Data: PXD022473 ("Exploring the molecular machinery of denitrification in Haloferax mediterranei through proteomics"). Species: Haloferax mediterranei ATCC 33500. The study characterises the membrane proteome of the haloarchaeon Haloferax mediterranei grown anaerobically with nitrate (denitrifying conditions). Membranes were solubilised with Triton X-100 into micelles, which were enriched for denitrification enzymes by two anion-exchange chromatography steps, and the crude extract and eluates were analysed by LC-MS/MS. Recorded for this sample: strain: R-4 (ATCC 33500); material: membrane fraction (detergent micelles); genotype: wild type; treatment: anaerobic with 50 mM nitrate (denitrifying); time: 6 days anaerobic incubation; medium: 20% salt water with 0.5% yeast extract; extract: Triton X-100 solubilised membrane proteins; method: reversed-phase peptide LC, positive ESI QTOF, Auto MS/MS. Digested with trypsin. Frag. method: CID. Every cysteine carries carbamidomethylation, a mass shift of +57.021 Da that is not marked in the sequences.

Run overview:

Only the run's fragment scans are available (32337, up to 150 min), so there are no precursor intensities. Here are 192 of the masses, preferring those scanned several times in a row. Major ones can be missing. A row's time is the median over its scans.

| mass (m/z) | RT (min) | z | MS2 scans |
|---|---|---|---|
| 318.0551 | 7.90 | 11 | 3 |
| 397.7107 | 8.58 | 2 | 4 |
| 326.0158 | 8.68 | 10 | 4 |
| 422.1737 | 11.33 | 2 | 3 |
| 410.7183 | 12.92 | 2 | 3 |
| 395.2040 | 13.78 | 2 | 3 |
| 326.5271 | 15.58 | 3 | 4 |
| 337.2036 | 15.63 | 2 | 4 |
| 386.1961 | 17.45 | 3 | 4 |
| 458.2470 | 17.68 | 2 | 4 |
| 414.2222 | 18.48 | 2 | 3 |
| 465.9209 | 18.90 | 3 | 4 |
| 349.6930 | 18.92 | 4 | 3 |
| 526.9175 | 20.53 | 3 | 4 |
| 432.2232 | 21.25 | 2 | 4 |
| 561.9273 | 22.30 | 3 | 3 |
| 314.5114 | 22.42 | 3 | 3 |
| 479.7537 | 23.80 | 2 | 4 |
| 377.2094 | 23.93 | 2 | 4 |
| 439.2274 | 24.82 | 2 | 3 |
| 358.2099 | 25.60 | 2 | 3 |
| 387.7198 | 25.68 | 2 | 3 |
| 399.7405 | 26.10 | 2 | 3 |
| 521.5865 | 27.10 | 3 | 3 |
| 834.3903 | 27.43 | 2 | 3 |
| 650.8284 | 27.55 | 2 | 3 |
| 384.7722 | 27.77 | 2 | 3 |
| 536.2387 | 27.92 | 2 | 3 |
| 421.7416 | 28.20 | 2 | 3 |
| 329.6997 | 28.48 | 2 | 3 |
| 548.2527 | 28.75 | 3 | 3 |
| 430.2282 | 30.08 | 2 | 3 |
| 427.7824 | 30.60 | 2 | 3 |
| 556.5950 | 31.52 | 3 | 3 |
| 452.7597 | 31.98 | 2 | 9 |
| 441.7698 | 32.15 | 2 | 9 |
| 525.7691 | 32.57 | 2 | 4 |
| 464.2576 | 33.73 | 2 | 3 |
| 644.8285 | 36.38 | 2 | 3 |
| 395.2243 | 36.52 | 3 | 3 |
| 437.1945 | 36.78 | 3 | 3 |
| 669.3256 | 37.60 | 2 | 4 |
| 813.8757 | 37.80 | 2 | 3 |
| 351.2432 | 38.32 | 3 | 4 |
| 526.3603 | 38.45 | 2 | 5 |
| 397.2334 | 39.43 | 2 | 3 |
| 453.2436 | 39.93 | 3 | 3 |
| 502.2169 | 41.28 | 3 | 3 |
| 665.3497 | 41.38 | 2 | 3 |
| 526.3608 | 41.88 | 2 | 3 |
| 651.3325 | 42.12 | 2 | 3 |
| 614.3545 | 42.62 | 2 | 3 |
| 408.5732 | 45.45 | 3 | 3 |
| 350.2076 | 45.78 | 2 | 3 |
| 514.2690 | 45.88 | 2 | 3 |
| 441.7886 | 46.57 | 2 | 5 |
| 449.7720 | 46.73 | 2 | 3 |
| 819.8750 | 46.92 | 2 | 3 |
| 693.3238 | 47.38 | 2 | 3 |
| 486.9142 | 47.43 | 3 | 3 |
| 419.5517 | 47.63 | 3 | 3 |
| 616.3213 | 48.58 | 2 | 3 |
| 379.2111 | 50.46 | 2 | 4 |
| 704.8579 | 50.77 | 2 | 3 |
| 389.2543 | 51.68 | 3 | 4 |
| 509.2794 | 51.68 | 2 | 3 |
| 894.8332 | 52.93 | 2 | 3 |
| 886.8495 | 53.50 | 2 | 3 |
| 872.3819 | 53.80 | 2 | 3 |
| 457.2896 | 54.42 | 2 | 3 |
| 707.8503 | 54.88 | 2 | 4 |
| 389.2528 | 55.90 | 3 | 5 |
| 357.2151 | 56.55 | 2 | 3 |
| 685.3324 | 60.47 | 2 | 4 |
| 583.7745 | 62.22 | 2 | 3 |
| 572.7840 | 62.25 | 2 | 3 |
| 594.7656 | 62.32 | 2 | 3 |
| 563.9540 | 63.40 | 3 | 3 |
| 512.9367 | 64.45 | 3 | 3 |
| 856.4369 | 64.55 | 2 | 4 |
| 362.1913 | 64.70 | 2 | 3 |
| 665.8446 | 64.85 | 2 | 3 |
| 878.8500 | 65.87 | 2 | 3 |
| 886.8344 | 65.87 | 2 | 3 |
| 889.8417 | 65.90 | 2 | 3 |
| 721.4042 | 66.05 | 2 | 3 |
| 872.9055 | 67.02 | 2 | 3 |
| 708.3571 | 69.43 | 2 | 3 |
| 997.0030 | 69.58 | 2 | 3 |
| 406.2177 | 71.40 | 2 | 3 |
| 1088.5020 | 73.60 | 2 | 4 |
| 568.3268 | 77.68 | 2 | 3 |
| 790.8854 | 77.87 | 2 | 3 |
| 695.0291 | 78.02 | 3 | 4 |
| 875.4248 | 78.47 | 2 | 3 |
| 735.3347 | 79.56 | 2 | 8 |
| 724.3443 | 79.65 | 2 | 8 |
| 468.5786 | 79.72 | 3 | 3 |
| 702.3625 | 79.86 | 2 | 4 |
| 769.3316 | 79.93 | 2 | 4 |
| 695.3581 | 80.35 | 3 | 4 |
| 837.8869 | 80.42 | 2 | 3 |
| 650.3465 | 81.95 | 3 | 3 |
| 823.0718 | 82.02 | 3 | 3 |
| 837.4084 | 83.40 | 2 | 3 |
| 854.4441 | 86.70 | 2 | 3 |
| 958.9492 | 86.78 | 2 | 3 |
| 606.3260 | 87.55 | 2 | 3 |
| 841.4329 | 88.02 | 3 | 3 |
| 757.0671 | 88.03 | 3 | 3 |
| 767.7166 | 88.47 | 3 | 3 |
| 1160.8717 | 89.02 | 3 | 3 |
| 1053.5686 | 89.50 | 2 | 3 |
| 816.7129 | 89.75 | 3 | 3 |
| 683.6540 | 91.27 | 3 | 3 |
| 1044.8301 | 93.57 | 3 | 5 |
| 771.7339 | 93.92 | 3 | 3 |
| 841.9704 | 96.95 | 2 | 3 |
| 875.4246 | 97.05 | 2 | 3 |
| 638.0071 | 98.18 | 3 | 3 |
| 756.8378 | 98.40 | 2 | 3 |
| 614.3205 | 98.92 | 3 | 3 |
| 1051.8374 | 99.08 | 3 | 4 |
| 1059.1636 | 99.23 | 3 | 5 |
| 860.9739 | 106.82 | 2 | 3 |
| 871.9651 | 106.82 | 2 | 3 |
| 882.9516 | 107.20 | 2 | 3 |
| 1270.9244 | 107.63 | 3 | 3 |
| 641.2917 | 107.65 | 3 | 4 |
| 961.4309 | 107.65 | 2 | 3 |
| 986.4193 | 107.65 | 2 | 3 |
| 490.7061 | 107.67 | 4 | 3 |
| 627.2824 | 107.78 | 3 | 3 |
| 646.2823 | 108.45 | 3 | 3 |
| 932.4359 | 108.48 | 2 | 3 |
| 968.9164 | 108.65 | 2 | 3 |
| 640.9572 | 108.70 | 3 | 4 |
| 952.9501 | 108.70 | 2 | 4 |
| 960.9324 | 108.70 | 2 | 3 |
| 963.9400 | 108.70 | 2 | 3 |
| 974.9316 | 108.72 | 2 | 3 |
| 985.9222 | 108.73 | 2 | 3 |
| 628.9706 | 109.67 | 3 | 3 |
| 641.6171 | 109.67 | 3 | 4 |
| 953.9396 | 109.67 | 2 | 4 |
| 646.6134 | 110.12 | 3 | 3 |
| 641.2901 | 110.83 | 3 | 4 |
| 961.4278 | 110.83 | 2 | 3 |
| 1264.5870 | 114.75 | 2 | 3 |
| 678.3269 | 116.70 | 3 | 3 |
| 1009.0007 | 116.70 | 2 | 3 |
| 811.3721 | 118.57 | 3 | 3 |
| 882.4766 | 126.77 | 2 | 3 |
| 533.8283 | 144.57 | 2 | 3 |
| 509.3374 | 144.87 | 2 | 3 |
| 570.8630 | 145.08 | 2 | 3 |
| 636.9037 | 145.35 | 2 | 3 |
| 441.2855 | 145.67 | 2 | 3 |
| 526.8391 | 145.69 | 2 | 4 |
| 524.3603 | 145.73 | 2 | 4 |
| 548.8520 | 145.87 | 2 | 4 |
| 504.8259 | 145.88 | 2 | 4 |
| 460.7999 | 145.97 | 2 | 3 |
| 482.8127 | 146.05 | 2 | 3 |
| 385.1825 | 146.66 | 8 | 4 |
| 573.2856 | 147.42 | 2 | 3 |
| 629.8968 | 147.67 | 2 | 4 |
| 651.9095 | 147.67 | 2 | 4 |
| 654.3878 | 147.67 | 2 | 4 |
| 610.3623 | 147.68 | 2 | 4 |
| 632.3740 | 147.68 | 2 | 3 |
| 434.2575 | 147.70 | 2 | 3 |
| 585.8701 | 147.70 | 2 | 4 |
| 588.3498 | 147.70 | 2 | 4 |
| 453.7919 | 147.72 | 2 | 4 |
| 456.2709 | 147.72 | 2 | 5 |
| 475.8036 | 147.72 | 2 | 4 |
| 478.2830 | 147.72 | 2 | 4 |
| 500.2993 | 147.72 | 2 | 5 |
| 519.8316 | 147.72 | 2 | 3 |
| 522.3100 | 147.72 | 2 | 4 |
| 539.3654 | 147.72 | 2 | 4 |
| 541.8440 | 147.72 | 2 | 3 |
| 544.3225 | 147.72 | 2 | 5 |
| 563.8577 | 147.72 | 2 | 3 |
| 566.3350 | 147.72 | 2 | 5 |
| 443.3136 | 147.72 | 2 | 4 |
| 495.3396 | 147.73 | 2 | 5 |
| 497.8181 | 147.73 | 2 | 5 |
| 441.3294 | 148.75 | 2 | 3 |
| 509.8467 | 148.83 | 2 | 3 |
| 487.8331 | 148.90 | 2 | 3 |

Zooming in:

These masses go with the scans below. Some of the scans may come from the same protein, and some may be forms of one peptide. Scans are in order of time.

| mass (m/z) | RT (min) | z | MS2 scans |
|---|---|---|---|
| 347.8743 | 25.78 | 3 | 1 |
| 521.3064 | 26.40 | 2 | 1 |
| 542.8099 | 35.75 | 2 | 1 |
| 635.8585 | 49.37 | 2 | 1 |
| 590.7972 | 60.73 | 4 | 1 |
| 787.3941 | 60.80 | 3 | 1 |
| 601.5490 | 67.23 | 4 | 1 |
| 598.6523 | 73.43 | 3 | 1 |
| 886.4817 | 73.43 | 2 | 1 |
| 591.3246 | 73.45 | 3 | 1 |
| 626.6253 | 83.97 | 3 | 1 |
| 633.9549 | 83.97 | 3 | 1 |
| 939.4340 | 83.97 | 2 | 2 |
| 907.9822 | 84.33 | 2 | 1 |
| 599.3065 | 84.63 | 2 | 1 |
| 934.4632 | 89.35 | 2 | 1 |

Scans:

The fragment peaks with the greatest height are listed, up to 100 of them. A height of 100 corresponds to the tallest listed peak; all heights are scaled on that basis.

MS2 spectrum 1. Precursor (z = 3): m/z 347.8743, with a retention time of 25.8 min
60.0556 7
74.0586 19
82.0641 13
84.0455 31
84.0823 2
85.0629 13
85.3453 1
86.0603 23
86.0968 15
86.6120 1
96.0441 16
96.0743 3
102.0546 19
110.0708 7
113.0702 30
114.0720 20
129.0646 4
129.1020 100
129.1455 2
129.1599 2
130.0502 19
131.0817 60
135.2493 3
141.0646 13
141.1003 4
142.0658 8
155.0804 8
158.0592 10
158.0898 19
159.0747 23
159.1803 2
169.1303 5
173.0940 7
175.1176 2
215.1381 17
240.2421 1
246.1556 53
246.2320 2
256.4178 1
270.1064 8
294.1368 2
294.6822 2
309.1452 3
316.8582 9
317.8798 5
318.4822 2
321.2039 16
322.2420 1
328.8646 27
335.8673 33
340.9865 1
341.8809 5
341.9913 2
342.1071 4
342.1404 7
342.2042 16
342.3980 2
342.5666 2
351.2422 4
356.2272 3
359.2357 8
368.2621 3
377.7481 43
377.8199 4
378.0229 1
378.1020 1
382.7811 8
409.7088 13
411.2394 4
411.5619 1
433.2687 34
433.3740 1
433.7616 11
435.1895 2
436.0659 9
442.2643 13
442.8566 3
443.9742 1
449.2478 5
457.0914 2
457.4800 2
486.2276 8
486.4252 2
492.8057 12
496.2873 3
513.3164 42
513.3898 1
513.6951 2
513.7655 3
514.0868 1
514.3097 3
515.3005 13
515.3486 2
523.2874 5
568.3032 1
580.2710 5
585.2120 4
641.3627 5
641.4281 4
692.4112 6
Leading candidate: GTEIKGPIAR [0.99]
Source protein: Large ribosomal subunit protein uL14 (rpl14P, I3R7P9)
Annotated peaks:
175.1176: y1
246.1556: y2
359.2357: y3
513.3164: y5
321.2039: y6(2+)
377.7481: y7(2+)
442.2643: y8(2+)
328.8646: y9(3+)
159.0747: b2
158.0898: y1-NH3
342.2042: y3-NH3
496.2873: y5-NH3
433.2687: y8-H2O(2+)
433.7616: y8-NH3(2+)
141.0646: b2-H2O
270.1064: b3-H2O
568.3032: b6-H2O
131.0817: a2
74.0586: imm. T
86.0968: imm. L/I
102.0546: imm. E

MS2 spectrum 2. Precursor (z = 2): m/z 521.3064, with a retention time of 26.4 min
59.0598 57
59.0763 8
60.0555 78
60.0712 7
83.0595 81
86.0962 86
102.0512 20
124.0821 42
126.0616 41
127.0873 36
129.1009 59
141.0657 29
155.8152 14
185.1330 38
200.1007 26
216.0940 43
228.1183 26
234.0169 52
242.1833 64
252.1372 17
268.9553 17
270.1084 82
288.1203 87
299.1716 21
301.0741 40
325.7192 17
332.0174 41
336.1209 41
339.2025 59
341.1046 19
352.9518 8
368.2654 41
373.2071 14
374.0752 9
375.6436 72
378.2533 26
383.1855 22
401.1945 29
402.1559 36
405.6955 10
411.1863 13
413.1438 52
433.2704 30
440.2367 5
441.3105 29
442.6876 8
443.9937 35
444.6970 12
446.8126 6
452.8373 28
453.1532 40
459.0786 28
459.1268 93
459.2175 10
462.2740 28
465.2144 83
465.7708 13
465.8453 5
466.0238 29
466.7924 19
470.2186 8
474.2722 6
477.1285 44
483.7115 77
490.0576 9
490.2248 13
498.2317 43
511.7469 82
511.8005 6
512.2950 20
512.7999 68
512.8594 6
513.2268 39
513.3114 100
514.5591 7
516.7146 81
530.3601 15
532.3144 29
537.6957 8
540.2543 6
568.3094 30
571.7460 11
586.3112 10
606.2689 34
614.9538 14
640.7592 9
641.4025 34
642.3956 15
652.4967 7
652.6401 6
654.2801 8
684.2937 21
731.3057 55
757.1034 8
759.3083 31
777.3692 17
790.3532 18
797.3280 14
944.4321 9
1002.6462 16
Leading candidate: GTEIKGPIAR [0.90]
Source protein: Large ribosomal subunit protein uL14 (rpl14P, I3R7P9)
Annotated peaks:
513.3114: y5
641.4025: y6
288.1203: b3
586.3112: b6
433.2704: y8-H2O(2+)
141.0657: b2-H2O
270.1084: b3-H2O
383.1855: b4-H2O
568.3094: b6-H2O
512.2950: precursor-H2O(2+)
512.7999: precursor-NH3(2+)
86.0962: imm. L/I

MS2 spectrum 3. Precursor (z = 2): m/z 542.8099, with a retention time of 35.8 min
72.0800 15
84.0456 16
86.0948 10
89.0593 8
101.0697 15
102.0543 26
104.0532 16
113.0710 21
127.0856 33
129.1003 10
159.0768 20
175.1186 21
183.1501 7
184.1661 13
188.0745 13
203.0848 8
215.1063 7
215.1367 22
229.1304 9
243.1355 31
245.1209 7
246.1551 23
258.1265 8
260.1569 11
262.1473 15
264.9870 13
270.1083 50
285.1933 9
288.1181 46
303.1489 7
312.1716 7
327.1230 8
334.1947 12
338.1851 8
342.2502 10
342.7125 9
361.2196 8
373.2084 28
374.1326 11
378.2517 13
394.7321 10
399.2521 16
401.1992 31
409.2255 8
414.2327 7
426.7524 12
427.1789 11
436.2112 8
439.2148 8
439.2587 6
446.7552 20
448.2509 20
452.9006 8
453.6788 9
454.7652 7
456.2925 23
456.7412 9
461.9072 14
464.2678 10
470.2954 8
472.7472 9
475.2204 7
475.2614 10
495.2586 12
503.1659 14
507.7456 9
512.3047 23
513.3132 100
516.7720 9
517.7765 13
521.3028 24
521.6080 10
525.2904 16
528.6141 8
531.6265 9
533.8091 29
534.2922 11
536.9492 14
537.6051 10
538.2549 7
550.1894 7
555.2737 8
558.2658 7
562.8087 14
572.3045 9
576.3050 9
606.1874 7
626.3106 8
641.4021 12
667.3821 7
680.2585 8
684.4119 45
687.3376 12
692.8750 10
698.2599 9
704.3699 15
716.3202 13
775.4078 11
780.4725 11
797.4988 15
Relative to scan 1, this peptide measures about 43.00 Da heavier. The peaks in common include scan 1's b2, y1, y2 and y5. Shifted by that mass, divided by the ion's charge: that scan's y6(2+) to 342.7125, y7(2+) to 399.2521.
Leading candidate: GTEIK[Carbamyl]GPIAR [0.90]
Source protein: Large ribosomal subunit protein uL14 (rpl14P, I3R7P9)
Annotated peaks:
175.1186: y1
246.1551: y2
456.2925: y4
513.3132: y5
684.4119: y6
342.7125: y6(2+)
797.4988: y7
399.2521: y7(2+)
159.0768: b2
288.1181: b3
401.1992: b4
572.3045: b5
229.1304: y2-NH3
667.3821: y6-NH3
334.1947: y6-NH3(2+)
780.4725: y7-NH3
454.7652: y8-H2O(2+)
270.1083: b3-H2O
555.2737: b5-NH3
373.2084: a4
533.8091: precursor-H2O(2+)
534.2922: precursor-NH3(2+)
414.2327: internal EIK[Carbamyl]
84.0456: imm. E-H2O
86.0948: imm. L/I
102.0543: imm. E

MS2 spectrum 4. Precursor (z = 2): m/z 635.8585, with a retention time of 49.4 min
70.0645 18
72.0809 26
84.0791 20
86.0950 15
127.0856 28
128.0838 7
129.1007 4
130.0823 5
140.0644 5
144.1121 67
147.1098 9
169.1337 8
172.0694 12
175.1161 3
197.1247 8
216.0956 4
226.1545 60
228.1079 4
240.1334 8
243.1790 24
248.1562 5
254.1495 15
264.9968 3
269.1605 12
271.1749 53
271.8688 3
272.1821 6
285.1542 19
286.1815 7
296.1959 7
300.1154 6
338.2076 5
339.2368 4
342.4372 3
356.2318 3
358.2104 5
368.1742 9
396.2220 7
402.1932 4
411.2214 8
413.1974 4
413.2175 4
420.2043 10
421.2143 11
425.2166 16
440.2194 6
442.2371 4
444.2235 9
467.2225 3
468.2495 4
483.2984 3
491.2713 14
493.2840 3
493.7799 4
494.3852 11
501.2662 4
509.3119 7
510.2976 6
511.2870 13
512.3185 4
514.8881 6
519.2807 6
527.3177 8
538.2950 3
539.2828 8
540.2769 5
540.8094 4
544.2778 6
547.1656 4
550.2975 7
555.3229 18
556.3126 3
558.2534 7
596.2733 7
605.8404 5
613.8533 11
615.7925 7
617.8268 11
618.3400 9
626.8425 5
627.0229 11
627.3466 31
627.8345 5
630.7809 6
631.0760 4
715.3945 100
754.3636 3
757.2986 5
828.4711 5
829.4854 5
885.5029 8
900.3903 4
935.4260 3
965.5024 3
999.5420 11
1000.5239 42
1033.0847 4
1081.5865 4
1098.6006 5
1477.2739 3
Leading candidate: no reliable match

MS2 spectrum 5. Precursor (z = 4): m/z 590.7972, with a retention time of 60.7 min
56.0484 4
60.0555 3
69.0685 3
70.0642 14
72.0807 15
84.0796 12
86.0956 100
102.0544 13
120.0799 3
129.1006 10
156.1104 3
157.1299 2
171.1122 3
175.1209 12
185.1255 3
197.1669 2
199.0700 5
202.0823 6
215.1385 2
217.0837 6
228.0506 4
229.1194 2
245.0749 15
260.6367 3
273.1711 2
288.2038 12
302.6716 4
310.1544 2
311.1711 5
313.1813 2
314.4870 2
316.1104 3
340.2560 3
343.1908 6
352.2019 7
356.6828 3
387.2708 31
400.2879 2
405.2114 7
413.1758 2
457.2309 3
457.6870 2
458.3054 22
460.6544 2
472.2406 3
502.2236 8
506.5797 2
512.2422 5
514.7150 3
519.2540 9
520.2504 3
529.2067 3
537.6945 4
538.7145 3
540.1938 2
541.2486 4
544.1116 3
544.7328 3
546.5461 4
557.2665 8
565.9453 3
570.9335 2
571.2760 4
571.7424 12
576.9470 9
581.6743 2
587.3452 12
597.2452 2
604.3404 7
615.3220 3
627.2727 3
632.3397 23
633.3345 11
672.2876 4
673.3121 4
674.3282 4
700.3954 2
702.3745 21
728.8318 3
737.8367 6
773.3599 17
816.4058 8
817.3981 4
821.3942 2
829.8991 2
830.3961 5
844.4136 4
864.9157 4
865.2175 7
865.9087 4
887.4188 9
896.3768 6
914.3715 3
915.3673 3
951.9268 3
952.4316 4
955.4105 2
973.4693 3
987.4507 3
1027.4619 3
Leading candidate: KFENIPDEEKDEALDEAVIR [0.99]
Source protein: A-type ATP synthase subunit F (atpF, I3R1D0)
Annotated peaks:
175.1209: y1
288.2038: y2
387.2708: y3
458.3054: y4
587.3452: y5
702.3745: y6
816.4058: y14(2+)
864.9157: y15(2+)
576.9470: y15(3+)
405.2114: b3
519.2540: b4
632.3397: b5
844.4136: b7
973.4693: b8
673.3121: b11(2+)
737.8367: b12(2+)
773.3599: b13(2+)
829.8991: b14(2+)
887.4188: b15(2+)
951.9268: b16(2+)
987.4507: b17(2+)
557.2665: y10-NH3(2+)
502.2236: b4-NH3
615.3220: b5-NH3
356.6828: b6-NH3(2+)
728.8318: b12-H2O(2+)
821.3942: b14-NH3(2+)
604.3404: a5
171.1122: internal AV
217.0837: internal DE-CO
229.1194: internal LD
245.0749: internal DE
70.0642: imm. P
72.0807: imm. V
84.0796: imm. K-NH3
86.0956: imm. L/I
102.0544: imm. E
120.0799: imm. F
952.4316: b16(2+)+i

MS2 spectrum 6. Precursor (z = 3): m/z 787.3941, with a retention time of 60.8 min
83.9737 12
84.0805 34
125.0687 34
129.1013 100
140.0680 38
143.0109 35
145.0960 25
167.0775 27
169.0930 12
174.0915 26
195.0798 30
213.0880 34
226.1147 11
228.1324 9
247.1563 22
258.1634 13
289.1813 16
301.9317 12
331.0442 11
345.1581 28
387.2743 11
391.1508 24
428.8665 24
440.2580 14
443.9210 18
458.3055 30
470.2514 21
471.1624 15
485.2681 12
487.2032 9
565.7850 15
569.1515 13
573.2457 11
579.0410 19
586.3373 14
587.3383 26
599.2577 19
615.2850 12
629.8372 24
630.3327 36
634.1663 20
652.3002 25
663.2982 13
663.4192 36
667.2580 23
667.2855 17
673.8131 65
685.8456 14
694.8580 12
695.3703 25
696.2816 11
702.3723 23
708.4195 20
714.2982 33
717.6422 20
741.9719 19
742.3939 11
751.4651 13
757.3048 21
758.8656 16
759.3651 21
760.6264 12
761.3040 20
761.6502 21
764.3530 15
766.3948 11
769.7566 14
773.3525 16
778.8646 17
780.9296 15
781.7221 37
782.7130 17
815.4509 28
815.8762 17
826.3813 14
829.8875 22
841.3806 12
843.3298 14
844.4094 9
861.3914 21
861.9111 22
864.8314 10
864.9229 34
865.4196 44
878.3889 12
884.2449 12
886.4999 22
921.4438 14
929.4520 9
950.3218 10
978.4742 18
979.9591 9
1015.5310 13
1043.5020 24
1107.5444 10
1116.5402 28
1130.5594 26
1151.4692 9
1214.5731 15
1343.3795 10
The same neutral mass as scan 5, in a different charge state and at about the same time. Recurring here: scan 5's b7, b13(2+), b14(2+), y3, y4, y5, y6 and y15(2+).
Leading candidate: KFENIPDEEKDEALDEAVIR [0.99]
Source protein: A-type ATP synthase subunit F (atpF, I3R1D0)
Annotated peaks:
387.2743: y3
458.3055: y4
587.3383: y5
702.3723: y6
815.4509: y7
886.4999: y8
1015.5310: y9
1130.5594: y10
565.7850: y10(2+)
629.8372: y11(2+)
758.8656: y13(2+)
864.9229: y15(2+)
921.4438: y16(2+)
978.4742: y17(2+)
1116.5402: y19(2+)
844.4094: b7
773.3525: b13(2+)
829.8875: b14(2+)
685.8456: y12-NH3(2+)
1107.5444: y19-H2O(2+)
258.1634: b2-H2O
764.3530: b13-H2O(2+)
878.3889: b15-H2O(2+)
781.7221: precursor-NH3(3+)
84.0805: imm. K-NH3
759.3651: y13(2+)+i
865.4196: y15(2+)+i

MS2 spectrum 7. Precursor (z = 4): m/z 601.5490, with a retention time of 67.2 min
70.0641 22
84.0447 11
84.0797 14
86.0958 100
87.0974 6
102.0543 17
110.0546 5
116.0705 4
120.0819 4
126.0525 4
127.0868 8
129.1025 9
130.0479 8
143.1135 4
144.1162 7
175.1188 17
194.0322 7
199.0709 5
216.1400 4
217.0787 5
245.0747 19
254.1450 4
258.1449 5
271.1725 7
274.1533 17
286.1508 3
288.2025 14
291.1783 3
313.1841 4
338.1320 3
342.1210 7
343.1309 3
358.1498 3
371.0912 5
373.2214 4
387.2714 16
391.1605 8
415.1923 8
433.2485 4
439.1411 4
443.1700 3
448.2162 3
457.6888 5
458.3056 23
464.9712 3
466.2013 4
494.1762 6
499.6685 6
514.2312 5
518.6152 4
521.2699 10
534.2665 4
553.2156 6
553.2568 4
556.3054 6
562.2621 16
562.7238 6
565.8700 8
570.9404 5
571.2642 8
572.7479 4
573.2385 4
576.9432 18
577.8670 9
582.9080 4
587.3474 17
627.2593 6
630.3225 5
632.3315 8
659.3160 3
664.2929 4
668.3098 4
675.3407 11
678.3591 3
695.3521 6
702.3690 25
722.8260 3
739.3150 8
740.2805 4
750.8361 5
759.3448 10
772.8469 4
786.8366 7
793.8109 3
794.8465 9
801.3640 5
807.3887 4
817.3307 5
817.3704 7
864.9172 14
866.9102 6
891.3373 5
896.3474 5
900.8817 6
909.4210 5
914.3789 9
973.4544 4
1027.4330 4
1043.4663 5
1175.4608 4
Compared with scan 6, the neutral mass is about 43.01 Da heavier. Shared peaks include scan 6's y3, y4, y5, y6 and y15(2+). Shifted by that mass, divided by the ion's charge: scan 6's b13(2+) to 794.8465.
Leading candidate: K[Carbamyl]FENIPDEEKDEALDEAVIR [0.80]; [Carbamyl]-KFENIPDEEKDEALDEAVIR [0.05]
Source protein: A-type ATP synthase subunit F (atpF, I3R1D0)
Annotated peaks (best match):
175.1188: y1
288.2025: y2
387.2714: y3
458.3056: y4
587.3474: y5
702.3690: y6
864.9172: y15(2+)
576.9432: y15(3+)
448.2162: b3
562.2621: b4
675.3407: b5
759.3448: b12(2+)
794.8465: b13(2+)
973.4544: b16(2+)
271.1725: y2-NH3
807.3887: y14-H2O(2+)
750.8361: b12-NH3(2+)
291.1783: a2
534.2665: a4
245.0747: internal DE
258.1449: internal EK
391.1605: internal FEN
70.0641: imm. P
84.0447: imm. E-H2O
84.0797: imm. K-NH3
86.0958: imm. L/I
102.0543: imm. E
120.0819: imm. F

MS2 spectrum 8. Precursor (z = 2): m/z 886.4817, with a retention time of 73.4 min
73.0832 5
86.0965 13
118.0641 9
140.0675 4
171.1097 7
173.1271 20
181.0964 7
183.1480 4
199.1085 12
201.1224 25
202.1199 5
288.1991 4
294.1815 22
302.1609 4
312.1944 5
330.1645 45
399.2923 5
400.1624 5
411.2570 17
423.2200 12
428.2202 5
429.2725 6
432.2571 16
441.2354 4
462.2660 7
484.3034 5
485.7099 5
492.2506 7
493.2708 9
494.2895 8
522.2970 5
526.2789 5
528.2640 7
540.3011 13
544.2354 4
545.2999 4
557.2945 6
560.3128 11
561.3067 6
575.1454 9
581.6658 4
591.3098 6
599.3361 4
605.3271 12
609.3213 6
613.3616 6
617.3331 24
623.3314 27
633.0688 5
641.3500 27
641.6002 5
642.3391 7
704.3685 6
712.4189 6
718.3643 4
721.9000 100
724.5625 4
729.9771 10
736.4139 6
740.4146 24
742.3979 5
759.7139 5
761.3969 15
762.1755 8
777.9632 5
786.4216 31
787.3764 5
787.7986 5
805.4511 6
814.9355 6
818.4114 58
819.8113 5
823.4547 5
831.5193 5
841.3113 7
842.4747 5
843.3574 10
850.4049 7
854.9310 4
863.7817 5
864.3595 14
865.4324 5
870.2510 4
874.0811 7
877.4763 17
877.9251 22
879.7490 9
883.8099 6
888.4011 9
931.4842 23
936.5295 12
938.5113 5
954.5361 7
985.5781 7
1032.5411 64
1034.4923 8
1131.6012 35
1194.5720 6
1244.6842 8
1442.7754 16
Leading candidate: SIEPTLVTLGGSGGASGLR [0.99]
Source protein: A-type ATP synthase subunit F (atpF, I3R1D0)
Annotated peaks:
288.1991: y2
432.2571: y4
560.3128: y6
617.3331: y7
704.3685: y8
761.3969: y9
818.4114: y10
931.4842: y11
1032.5411: y12
1131.6012: y13
1244.6842: y14
1442.7754: y16
721.9000: y16(2+)
786.4216: y17(2+)
201.1224: b2
330.1645: b3
528.2640: b5
641.3500: b6
740.4146: b7
954.5361: b9
599.3361: y7-H2O
557.2945: y13-H2O(2+)
623.3314: b6-H2O
823.4547: b8-H2O
936.5295: b9-H2O
173.1271: a2
712.4189: a7
877.4763: precursor-H2O(2+)
181.0964: internal PT-H2O
199.1085: internal PT
411.2570: internal PTLV
441.2354: internal IEPT
86.0965: imm. L/I

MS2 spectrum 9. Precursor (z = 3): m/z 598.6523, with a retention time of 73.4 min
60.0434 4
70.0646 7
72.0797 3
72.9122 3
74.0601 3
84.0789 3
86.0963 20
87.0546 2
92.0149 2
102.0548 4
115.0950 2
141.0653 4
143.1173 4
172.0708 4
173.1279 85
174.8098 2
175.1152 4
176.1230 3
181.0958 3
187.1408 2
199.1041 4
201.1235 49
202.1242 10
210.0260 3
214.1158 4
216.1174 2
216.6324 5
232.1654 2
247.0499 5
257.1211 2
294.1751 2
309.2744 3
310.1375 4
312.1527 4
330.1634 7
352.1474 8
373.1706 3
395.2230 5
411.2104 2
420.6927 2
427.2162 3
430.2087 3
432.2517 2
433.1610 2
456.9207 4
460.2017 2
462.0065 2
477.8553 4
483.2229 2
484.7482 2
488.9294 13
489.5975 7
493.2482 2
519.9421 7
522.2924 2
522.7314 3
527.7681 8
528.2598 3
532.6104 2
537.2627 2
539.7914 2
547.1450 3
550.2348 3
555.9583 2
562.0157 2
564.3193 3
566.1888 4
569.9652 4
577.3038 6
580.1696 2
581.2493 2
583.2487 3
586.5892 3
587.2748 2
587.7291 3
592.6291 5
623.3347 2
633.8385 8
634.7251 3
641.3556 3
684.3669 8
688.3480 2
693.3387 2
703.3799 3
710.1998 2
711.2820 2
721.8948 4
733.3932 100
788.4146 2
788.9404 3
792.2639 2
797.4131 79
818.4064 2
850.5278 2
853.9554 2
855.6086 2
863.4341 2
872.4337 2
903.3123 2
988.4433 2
Leading candidate: unidentified

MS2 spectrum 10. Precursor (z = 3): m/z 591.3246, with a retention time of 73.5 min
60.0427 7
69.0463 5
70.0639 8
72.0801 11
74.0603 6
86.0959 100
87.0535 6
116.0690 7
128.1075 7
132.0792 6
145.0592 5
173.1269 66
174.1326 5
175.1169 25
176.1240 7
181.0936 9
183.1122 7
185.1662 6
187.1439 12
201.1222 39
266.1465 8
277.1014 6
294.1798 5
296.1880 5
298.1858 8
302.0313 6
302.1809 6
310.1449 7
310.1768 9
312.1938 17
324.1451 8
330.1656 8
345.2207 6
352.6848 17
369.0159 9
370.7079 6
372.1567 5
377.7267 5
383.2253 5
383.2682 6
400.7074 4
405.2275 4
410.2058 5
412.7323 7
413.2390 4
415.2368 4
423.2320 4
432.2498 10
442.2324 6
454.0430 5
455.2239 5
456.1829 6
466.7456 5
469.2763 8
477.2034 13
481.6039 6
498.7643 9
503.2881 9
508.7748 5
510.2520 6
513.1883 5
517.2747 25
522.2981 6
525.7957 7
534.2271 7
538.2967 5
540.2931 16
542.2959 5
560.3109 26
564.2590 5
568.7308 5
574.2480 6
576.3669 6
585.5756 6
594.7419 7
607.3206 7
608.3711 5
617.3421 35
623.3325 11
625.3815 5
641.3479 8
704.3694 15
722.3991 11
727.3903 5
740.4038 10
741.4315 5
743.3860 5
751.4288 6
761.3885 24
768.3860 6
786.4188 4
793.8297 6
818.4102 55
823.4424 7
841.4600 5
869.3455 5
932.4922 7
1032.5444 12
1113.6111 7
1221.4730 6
Same neutral mass as scan 8, at another charge and at about the same time. Shared peaks include scan 8's y4, y6, y7, y8, y9, y10, y12 and y17(2+).
Leading candidate: SIEPTLVTLGGSGGASGLR [0.99]
Source protein: A-type ATP synthase subunit F (atpF, I3R1D0)
Annotated peaks:
175.1169: y1
345.2207: y3
432.2498: y4
503.2881: y5
560.3109: y6
617.3421: y7
704.3694: y8
352.6848: y8(2+)
761.3885: y9
818.4102: y10
1032.5444: y12
481.6039: y16(3+)
786.4188: y17(2+)
201.1222: b2
330.1656: b3
641.3479: b6
740.4038: b7
841.4600: b8
415.2368: y4-NH3
542.2959: y6-H2O
743.3860: y9-H2O
400.7074: y10-H2O(2+)
1113.6111: y13-H2O
183.1122: b2-H2O
510.2520: b5-H2O
623.3325: b6-H2O
722.3991: b7-H2O
823.4424: b8-H2O
173.1269: a2
145.0592: internal GS
70.0639: imm. P
72.0801: imm. V
74.0603: imm. T
86.0959: imm. L/I
174.1326: a2+i

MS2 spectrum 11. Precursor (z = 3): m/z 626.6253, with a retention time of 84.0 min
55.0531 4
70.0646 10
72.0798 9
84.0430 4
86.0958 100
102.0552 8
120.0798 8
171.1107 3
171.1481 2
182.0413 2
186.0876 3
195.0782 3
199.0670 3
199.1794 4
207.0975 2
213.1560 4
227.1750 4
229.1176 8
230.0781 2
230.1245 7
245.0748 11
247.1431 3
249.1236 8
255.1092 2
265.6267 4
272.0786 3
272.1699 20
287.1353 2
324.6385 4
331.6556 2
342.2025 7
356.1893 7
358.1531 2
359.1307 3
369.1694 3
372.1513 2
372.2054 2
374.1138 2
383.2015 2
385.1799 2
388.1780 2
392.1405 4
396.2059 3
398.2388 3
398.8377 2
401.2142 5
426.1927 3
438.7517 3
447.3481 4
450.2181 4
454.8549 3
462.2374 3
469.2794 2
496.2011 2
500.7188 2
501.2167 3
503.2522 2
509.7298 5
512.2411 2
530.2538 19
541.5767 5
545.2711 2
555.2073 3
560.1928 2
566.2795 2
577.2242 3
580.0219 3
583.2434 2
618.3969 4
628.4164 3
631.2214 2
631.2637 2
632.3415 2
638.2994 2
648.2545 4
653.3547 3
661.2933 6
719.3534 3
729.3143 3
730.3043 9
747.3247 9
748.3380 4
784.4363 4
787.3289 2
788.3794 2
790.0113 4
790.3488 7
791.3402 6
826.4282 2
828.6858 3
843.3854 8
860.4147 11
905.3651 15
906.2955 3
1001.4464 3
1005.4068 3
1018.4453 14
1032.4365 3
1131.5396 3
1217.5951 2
Leading candidate: FEDNAAVIIDEMEEPR [0.99]
Source protein: Large ribosomal subunit protein uL14 (rpl14P, I3R7P9)
Annotated peaks:
272.1699: y2
401.2142: y3
530.2538: y4
661.2933: y5
790.3488: y6
905.3651: y7
1018.4453: y8
509.7298: y8(2+)
1131.5396: y9
566.2795: y9(2+)
392.1405: b3
577.2242: b5
648.2545: b6
747.3247: b7
860.4147: b8
383.2015: y3-H2O
512.2411: y4-H2O
500.7188: y8-H2O(2+)
501.2167: y8-NH3(2+)
560.1928: b5-NH3
729.3143: b7-H2O
730.3043: b7-NH3
843.3854: b8-NH3
249.1236: a2
171.1107: internal AV
186.0876: internal NA
199.1794: internal II-CO
227.1750: internal II
229.1176: internal ID
230.0781: internal DN
245.0748: internal ED
342.2025: internal IID
356.1893: internal NAAV
372.1513: internal DNAA
70.0646: imm. P
72.0798: imm. V
84.0430: imm. E-H2O
86.0958: imm. L/I
102.0552: imm. E
120.0798: imm. F

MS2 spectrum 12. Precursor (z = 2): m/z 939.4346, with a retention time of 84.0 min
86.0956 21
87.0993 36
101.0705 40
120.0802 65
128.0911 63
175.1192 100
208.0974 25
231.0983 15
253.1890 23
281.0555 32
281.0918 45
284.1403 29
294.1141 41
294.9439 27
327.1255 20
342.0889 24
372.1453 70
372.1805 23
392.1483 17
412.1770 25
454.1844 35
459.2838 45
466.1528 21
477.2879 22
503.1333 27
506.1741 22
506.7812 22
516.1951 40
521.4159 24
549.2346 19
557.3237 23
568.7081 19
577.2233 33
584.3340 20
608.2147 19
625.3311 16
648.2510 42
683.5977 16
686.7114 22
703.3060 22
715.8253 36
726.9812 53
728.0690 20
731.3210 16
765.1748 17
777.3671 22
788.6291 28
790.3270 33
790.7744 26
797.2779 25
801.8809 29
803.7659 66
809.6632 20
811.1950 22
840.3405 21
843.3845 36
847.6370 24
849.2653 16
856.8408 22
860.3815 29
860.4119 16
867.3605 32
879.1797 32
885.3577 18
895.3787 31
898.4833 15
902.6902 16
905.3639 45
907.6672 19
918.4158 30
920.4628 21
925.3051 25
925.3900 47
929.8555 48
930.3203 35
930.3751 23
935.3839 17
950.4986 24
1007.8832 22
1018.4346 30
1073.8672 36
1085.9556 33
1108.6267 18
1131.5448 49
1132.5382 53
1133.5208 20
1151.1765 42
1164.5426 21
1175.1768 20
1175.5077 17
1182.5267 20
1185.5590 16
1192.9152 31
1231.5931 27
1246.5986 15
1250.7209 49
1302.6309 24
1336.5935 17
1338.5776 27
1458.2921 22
The same neutral mass as scan 11, at another charge and at about the same time. Shared peaks include scan 11's b3, b5, b6, b8, y7, y8 and y9.
Leading candidate: FEDNAAVIIDEMEEPR [0.99]
Source protein: Large ribosomal subunit protein uL14 (rpl14P, I3R7P9)
Annotated peaks:
175.1192: y1
790.3270: y6
905.3639: y7
1018.4346: y8
1131.5448: y9
392.1483: b3
577.2233: b5
648.2510: b6
860.4119: b8
843.3845: b8-NH3
86.0956: imm. L/I
120.0802: imm. F
1132.5382: y9+i

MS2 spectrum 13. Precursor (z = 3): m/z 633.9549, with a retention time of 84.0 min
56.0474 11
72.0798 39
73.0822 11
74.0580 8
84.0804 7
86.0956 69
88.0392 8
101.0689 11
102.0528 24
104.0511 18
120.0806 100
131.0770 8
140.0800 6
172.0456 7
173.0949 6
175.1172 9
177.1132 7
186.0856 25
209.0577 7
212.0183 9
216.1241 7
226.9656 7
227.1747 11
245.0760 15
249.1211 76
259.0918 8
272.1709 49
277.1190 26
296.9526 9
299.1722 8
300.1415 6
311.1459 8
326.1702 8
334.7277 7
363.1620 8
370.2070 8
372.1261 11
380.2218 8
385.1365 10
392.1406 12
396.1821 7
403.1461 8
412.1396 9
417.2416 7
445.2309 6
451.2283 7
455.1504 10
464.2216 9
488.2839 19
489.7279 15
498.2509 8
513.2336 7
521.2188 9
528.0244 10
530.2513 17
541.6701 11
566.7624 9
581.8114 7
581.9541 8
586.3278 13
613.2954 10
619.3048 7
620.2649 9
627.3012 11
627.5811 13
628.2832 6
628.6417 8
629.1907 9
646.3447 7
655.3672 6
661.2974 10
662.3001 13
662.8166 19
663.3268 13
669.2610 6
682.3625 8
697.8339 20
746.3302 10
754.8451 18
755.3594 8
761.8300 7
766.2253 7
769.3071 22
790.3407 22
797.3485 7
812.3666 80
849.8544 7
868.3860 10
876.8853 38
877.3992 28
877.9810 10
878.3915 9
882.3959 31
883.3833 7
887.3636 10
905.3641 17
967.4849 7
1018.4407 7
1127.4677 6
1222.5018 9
Leading candidate: not identified

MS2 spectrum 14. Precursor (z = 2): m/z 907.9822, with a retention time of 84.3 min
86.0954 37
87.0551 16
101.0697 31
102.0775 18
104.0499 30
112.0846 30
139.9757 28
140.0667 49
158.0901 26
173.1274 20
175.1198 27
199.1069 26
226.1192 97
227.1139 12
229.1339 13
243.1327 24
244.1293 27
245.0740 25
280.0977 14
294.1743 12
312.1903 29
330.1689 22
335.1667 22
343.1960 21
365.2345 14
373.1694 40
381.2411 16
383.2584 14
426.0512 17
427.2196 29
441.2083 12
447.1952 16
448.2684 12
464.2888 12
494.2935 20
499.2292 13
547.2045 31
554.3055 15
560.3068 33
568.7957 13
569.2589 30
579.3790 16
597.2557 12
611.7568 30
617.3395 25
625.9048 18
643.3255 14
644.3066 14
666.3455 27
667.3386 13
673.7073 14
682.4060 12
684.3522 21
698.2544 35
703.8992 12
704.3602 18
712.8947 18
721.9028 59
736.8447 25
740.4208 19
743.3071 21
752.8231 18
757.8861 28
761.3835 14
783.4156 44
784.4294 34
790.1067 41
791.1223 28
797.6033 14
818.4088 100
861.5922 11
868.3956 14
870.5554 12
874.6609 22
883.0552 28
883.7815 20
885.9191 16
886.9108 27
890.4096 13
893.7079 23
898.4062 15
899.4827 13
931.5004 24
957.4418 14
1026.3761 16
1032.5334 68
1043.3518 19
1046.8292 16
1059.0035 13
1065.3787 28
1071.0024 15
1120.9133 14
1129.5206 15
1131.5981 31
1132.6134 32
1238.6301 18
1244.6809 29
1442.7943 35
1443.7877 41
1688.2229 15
Against scan 10, the neutral mass is about 43.00 Da heavier. Shared peaks include scan 10's y1, y6, y7, y8, y9, y10 and y12. Shifted by that mass: scan 10's b3 to 373.1694, b6 to 684.3522, b7 to 783.4156.
Leading candidate: [Carbamyl]-SIEPTLVTLGGSGGASGLR [0.90]
Source protein: A-type ATP synthase subunit F (atpF, I3R1D0)
Annotated peaks:
175.1198: y1
560.3068: y6
617.3395: y7
704.3602: y8
761.3835: y9
818.4088: y10
931.5004: y11
1032.5334: y12
1131.5981: y13
1244.6809: y14
1442.7943: y16
721.9028: y16(2+)
244.1293: b2
373.1694: b3
684.3522: b6
783.4156: b7
158.0901: y1-NH3
712.8947: y16-H2O(2+)
226.1192: b2-H2O
666.3455: b6-H2O
899.4827: precursor-NH3(2+)
312.1903: internal PTL
86.0954: imm. L/I
112.0846: imm. R-NH3
1443.7877: y16+i

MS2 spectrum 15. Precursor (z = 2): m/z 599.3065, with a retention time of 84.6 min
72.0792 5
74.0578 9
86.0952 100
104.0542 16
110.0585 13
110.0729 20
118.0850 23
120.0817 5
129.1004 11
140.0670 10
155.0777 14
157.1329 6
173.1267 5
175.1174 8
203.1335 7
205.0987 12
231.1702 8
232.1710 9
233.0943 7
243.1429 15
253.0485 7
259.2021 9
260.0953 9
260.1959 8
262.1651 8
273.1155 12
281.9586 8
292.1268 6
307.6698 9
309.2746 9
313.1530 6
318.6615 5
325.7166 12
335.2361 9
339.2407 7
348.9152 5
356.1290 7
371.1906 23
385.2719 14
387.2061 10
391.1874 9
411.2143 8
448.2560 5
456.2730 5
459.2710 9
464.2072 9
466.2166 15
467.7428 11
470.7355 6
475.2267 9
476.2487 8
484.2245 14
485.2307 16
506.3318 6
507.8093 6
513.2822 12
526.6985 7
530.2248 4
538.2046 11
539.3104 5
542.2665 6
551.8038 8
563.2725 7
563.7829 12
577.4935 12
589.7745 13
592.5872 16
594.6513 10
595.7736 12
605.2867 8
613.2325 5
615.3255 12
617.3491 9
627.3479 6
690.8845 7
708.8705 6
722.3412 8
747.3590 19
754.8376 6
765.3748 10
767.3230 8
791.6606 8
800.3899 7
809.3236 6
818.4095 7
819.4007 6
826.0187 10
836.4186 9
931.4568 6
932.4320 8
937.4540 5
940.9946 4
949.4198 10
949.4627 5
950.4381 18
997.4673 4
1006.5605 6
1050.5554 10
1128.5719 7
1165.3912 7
Leading candidate: FGSIASTATMIV [0.90]
Source protein: Large ribosomal subunit protein uL14 (rpl14P, I3R7P9)
Annotated peaks:
118.0850: y1
231.1702: y2
1050.5554: y11
205.0987: b2
292.1268: b3
476.2487: b5
563.2725: b6
836.4186: b9
387.2061: b4-H2O
818.4095: b9-H2O
949.4627: b10-H2O
448.2560: a5
72.0792: imm. V
86.0952: imm. L/I
104.0542: imm. M
120.0817: imm. F

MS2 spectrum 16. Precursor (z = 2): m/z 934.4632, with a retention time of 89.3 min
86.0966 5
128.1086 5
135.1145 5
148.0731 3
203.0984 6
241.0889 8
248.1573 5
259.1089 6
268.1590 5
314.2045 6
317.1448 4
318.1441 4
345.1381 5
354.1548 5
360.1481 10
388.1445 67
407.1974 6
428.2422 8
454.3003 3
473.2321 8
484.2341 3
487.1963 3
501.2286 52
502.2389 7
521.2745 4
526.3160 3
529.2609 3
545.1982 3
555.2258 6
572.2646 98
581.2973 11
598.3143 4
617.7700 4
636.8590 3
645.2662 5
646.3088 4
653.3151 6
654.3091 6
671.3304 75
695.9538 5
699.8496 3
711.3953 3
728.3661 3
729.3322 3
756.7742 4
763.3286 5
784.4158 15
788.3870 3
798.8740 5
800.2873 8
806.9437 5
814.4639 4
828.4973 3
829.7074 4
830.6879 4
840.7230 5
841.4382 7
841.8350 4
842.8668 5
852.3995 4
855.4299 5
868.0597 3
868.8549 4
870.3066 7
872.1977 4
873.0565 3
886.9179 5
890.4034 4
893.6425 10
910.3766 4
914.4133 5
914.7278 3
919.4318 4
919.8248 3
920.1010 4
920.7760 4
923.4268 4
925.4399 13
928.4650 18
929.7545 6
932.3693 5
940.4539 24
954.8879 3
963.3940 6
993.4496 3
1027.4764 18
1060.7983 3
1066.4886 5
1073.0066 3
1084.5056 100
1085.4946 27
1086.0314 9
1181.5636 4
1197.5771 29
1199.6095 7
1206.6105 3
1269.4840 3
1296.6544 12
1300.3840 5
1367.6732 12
Leading candidate: [Carbamyl]-SQEIAVIGSPDFTTGFR [0.90]
Source protein: A-type ATP synthase subunit F (atpF, I3R1D0)
Annotated peaks:
581.2973: y5
728.3661: y6
940.4539: y8
1027.4764: y9
1084.5056: y10
1197.5771: y11
1296.6544: y12
1367.6732: y13
388.1445: b3
501.2286: b4
572.2646: b5
671.3304: b6
784.4158: b7
841.4382: b8
928.4650: b9
923.4268: y8-NH3
1066.4886: y10-H2O
241.0889: b2-H2O
653.3151: b6-H2O
654.3091: b6-NH3
360.1481: a3
473.2321: a4
925.4399: precursor-H2O(2+)
86.0966: imm. L/I

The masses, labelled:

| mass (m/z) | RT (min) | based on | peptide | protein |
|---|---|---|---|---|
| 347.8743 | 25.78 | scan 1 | GTEIKGPIAR | rpl14P |
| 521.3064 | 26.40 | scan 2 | GTEIKGPIAR | rpl14P |
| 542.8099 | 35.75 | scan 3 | GTEIK[Carbamyl]GPIAR | rpl14P |
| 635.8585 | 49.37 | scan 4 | unknown | - |
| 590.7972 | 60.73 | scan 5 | KFENIPDEEKDEALDEAVIR | atpF |
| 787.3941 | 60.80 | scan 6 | KFENIPDEEKDEALDEAVIR | atpF |
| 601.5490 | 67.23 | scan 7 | K[Carbamyl]FENIPDEEKDEALDEAVIR (site uncertain) | atpF |
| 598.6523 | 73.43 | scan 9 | unknown | - |
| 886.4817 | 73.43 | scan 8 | SIEPTLVTLGGSGGASGLR | atpF |
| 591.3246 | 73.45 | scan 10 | SIEPTLVTLGGSGGASGLR | atpF |
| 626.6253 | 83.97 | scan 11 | FEDNAAVIIDEMEEPR | rpl14P |
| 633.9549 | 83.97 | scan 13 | unknown | - |
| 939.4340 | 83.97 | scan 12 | FEDNAAVIIDEMEEPR | rpl14P |
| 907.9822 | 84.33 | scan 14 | [Carbamyl]-SIEPTLVTLGGSGGASGLR | atpF |
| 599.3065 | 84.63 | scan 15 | FGSIASTATMIV | rpl14P |
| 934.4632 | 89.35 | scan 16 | [Carbamyl]-SQEIAVIGSPDFTTGFR | atpF |

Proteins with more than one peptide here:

- Scans 1, 2, 3, 11, 12 and 15: 3 peptides of Large ribosomal subunit protein uL14 (rpl14P, I3R7P9). These scans cover residues 90-115 and 121-132 of its 132 residues.
- Scans 5, 6, 7, 8, 10, 14 and 16: 3 peptides of A-type ATP synthase subunit F (atpF, I3R1D0). These scans cover residues 2-18, 24-43 and 74-92 of its 106 residues.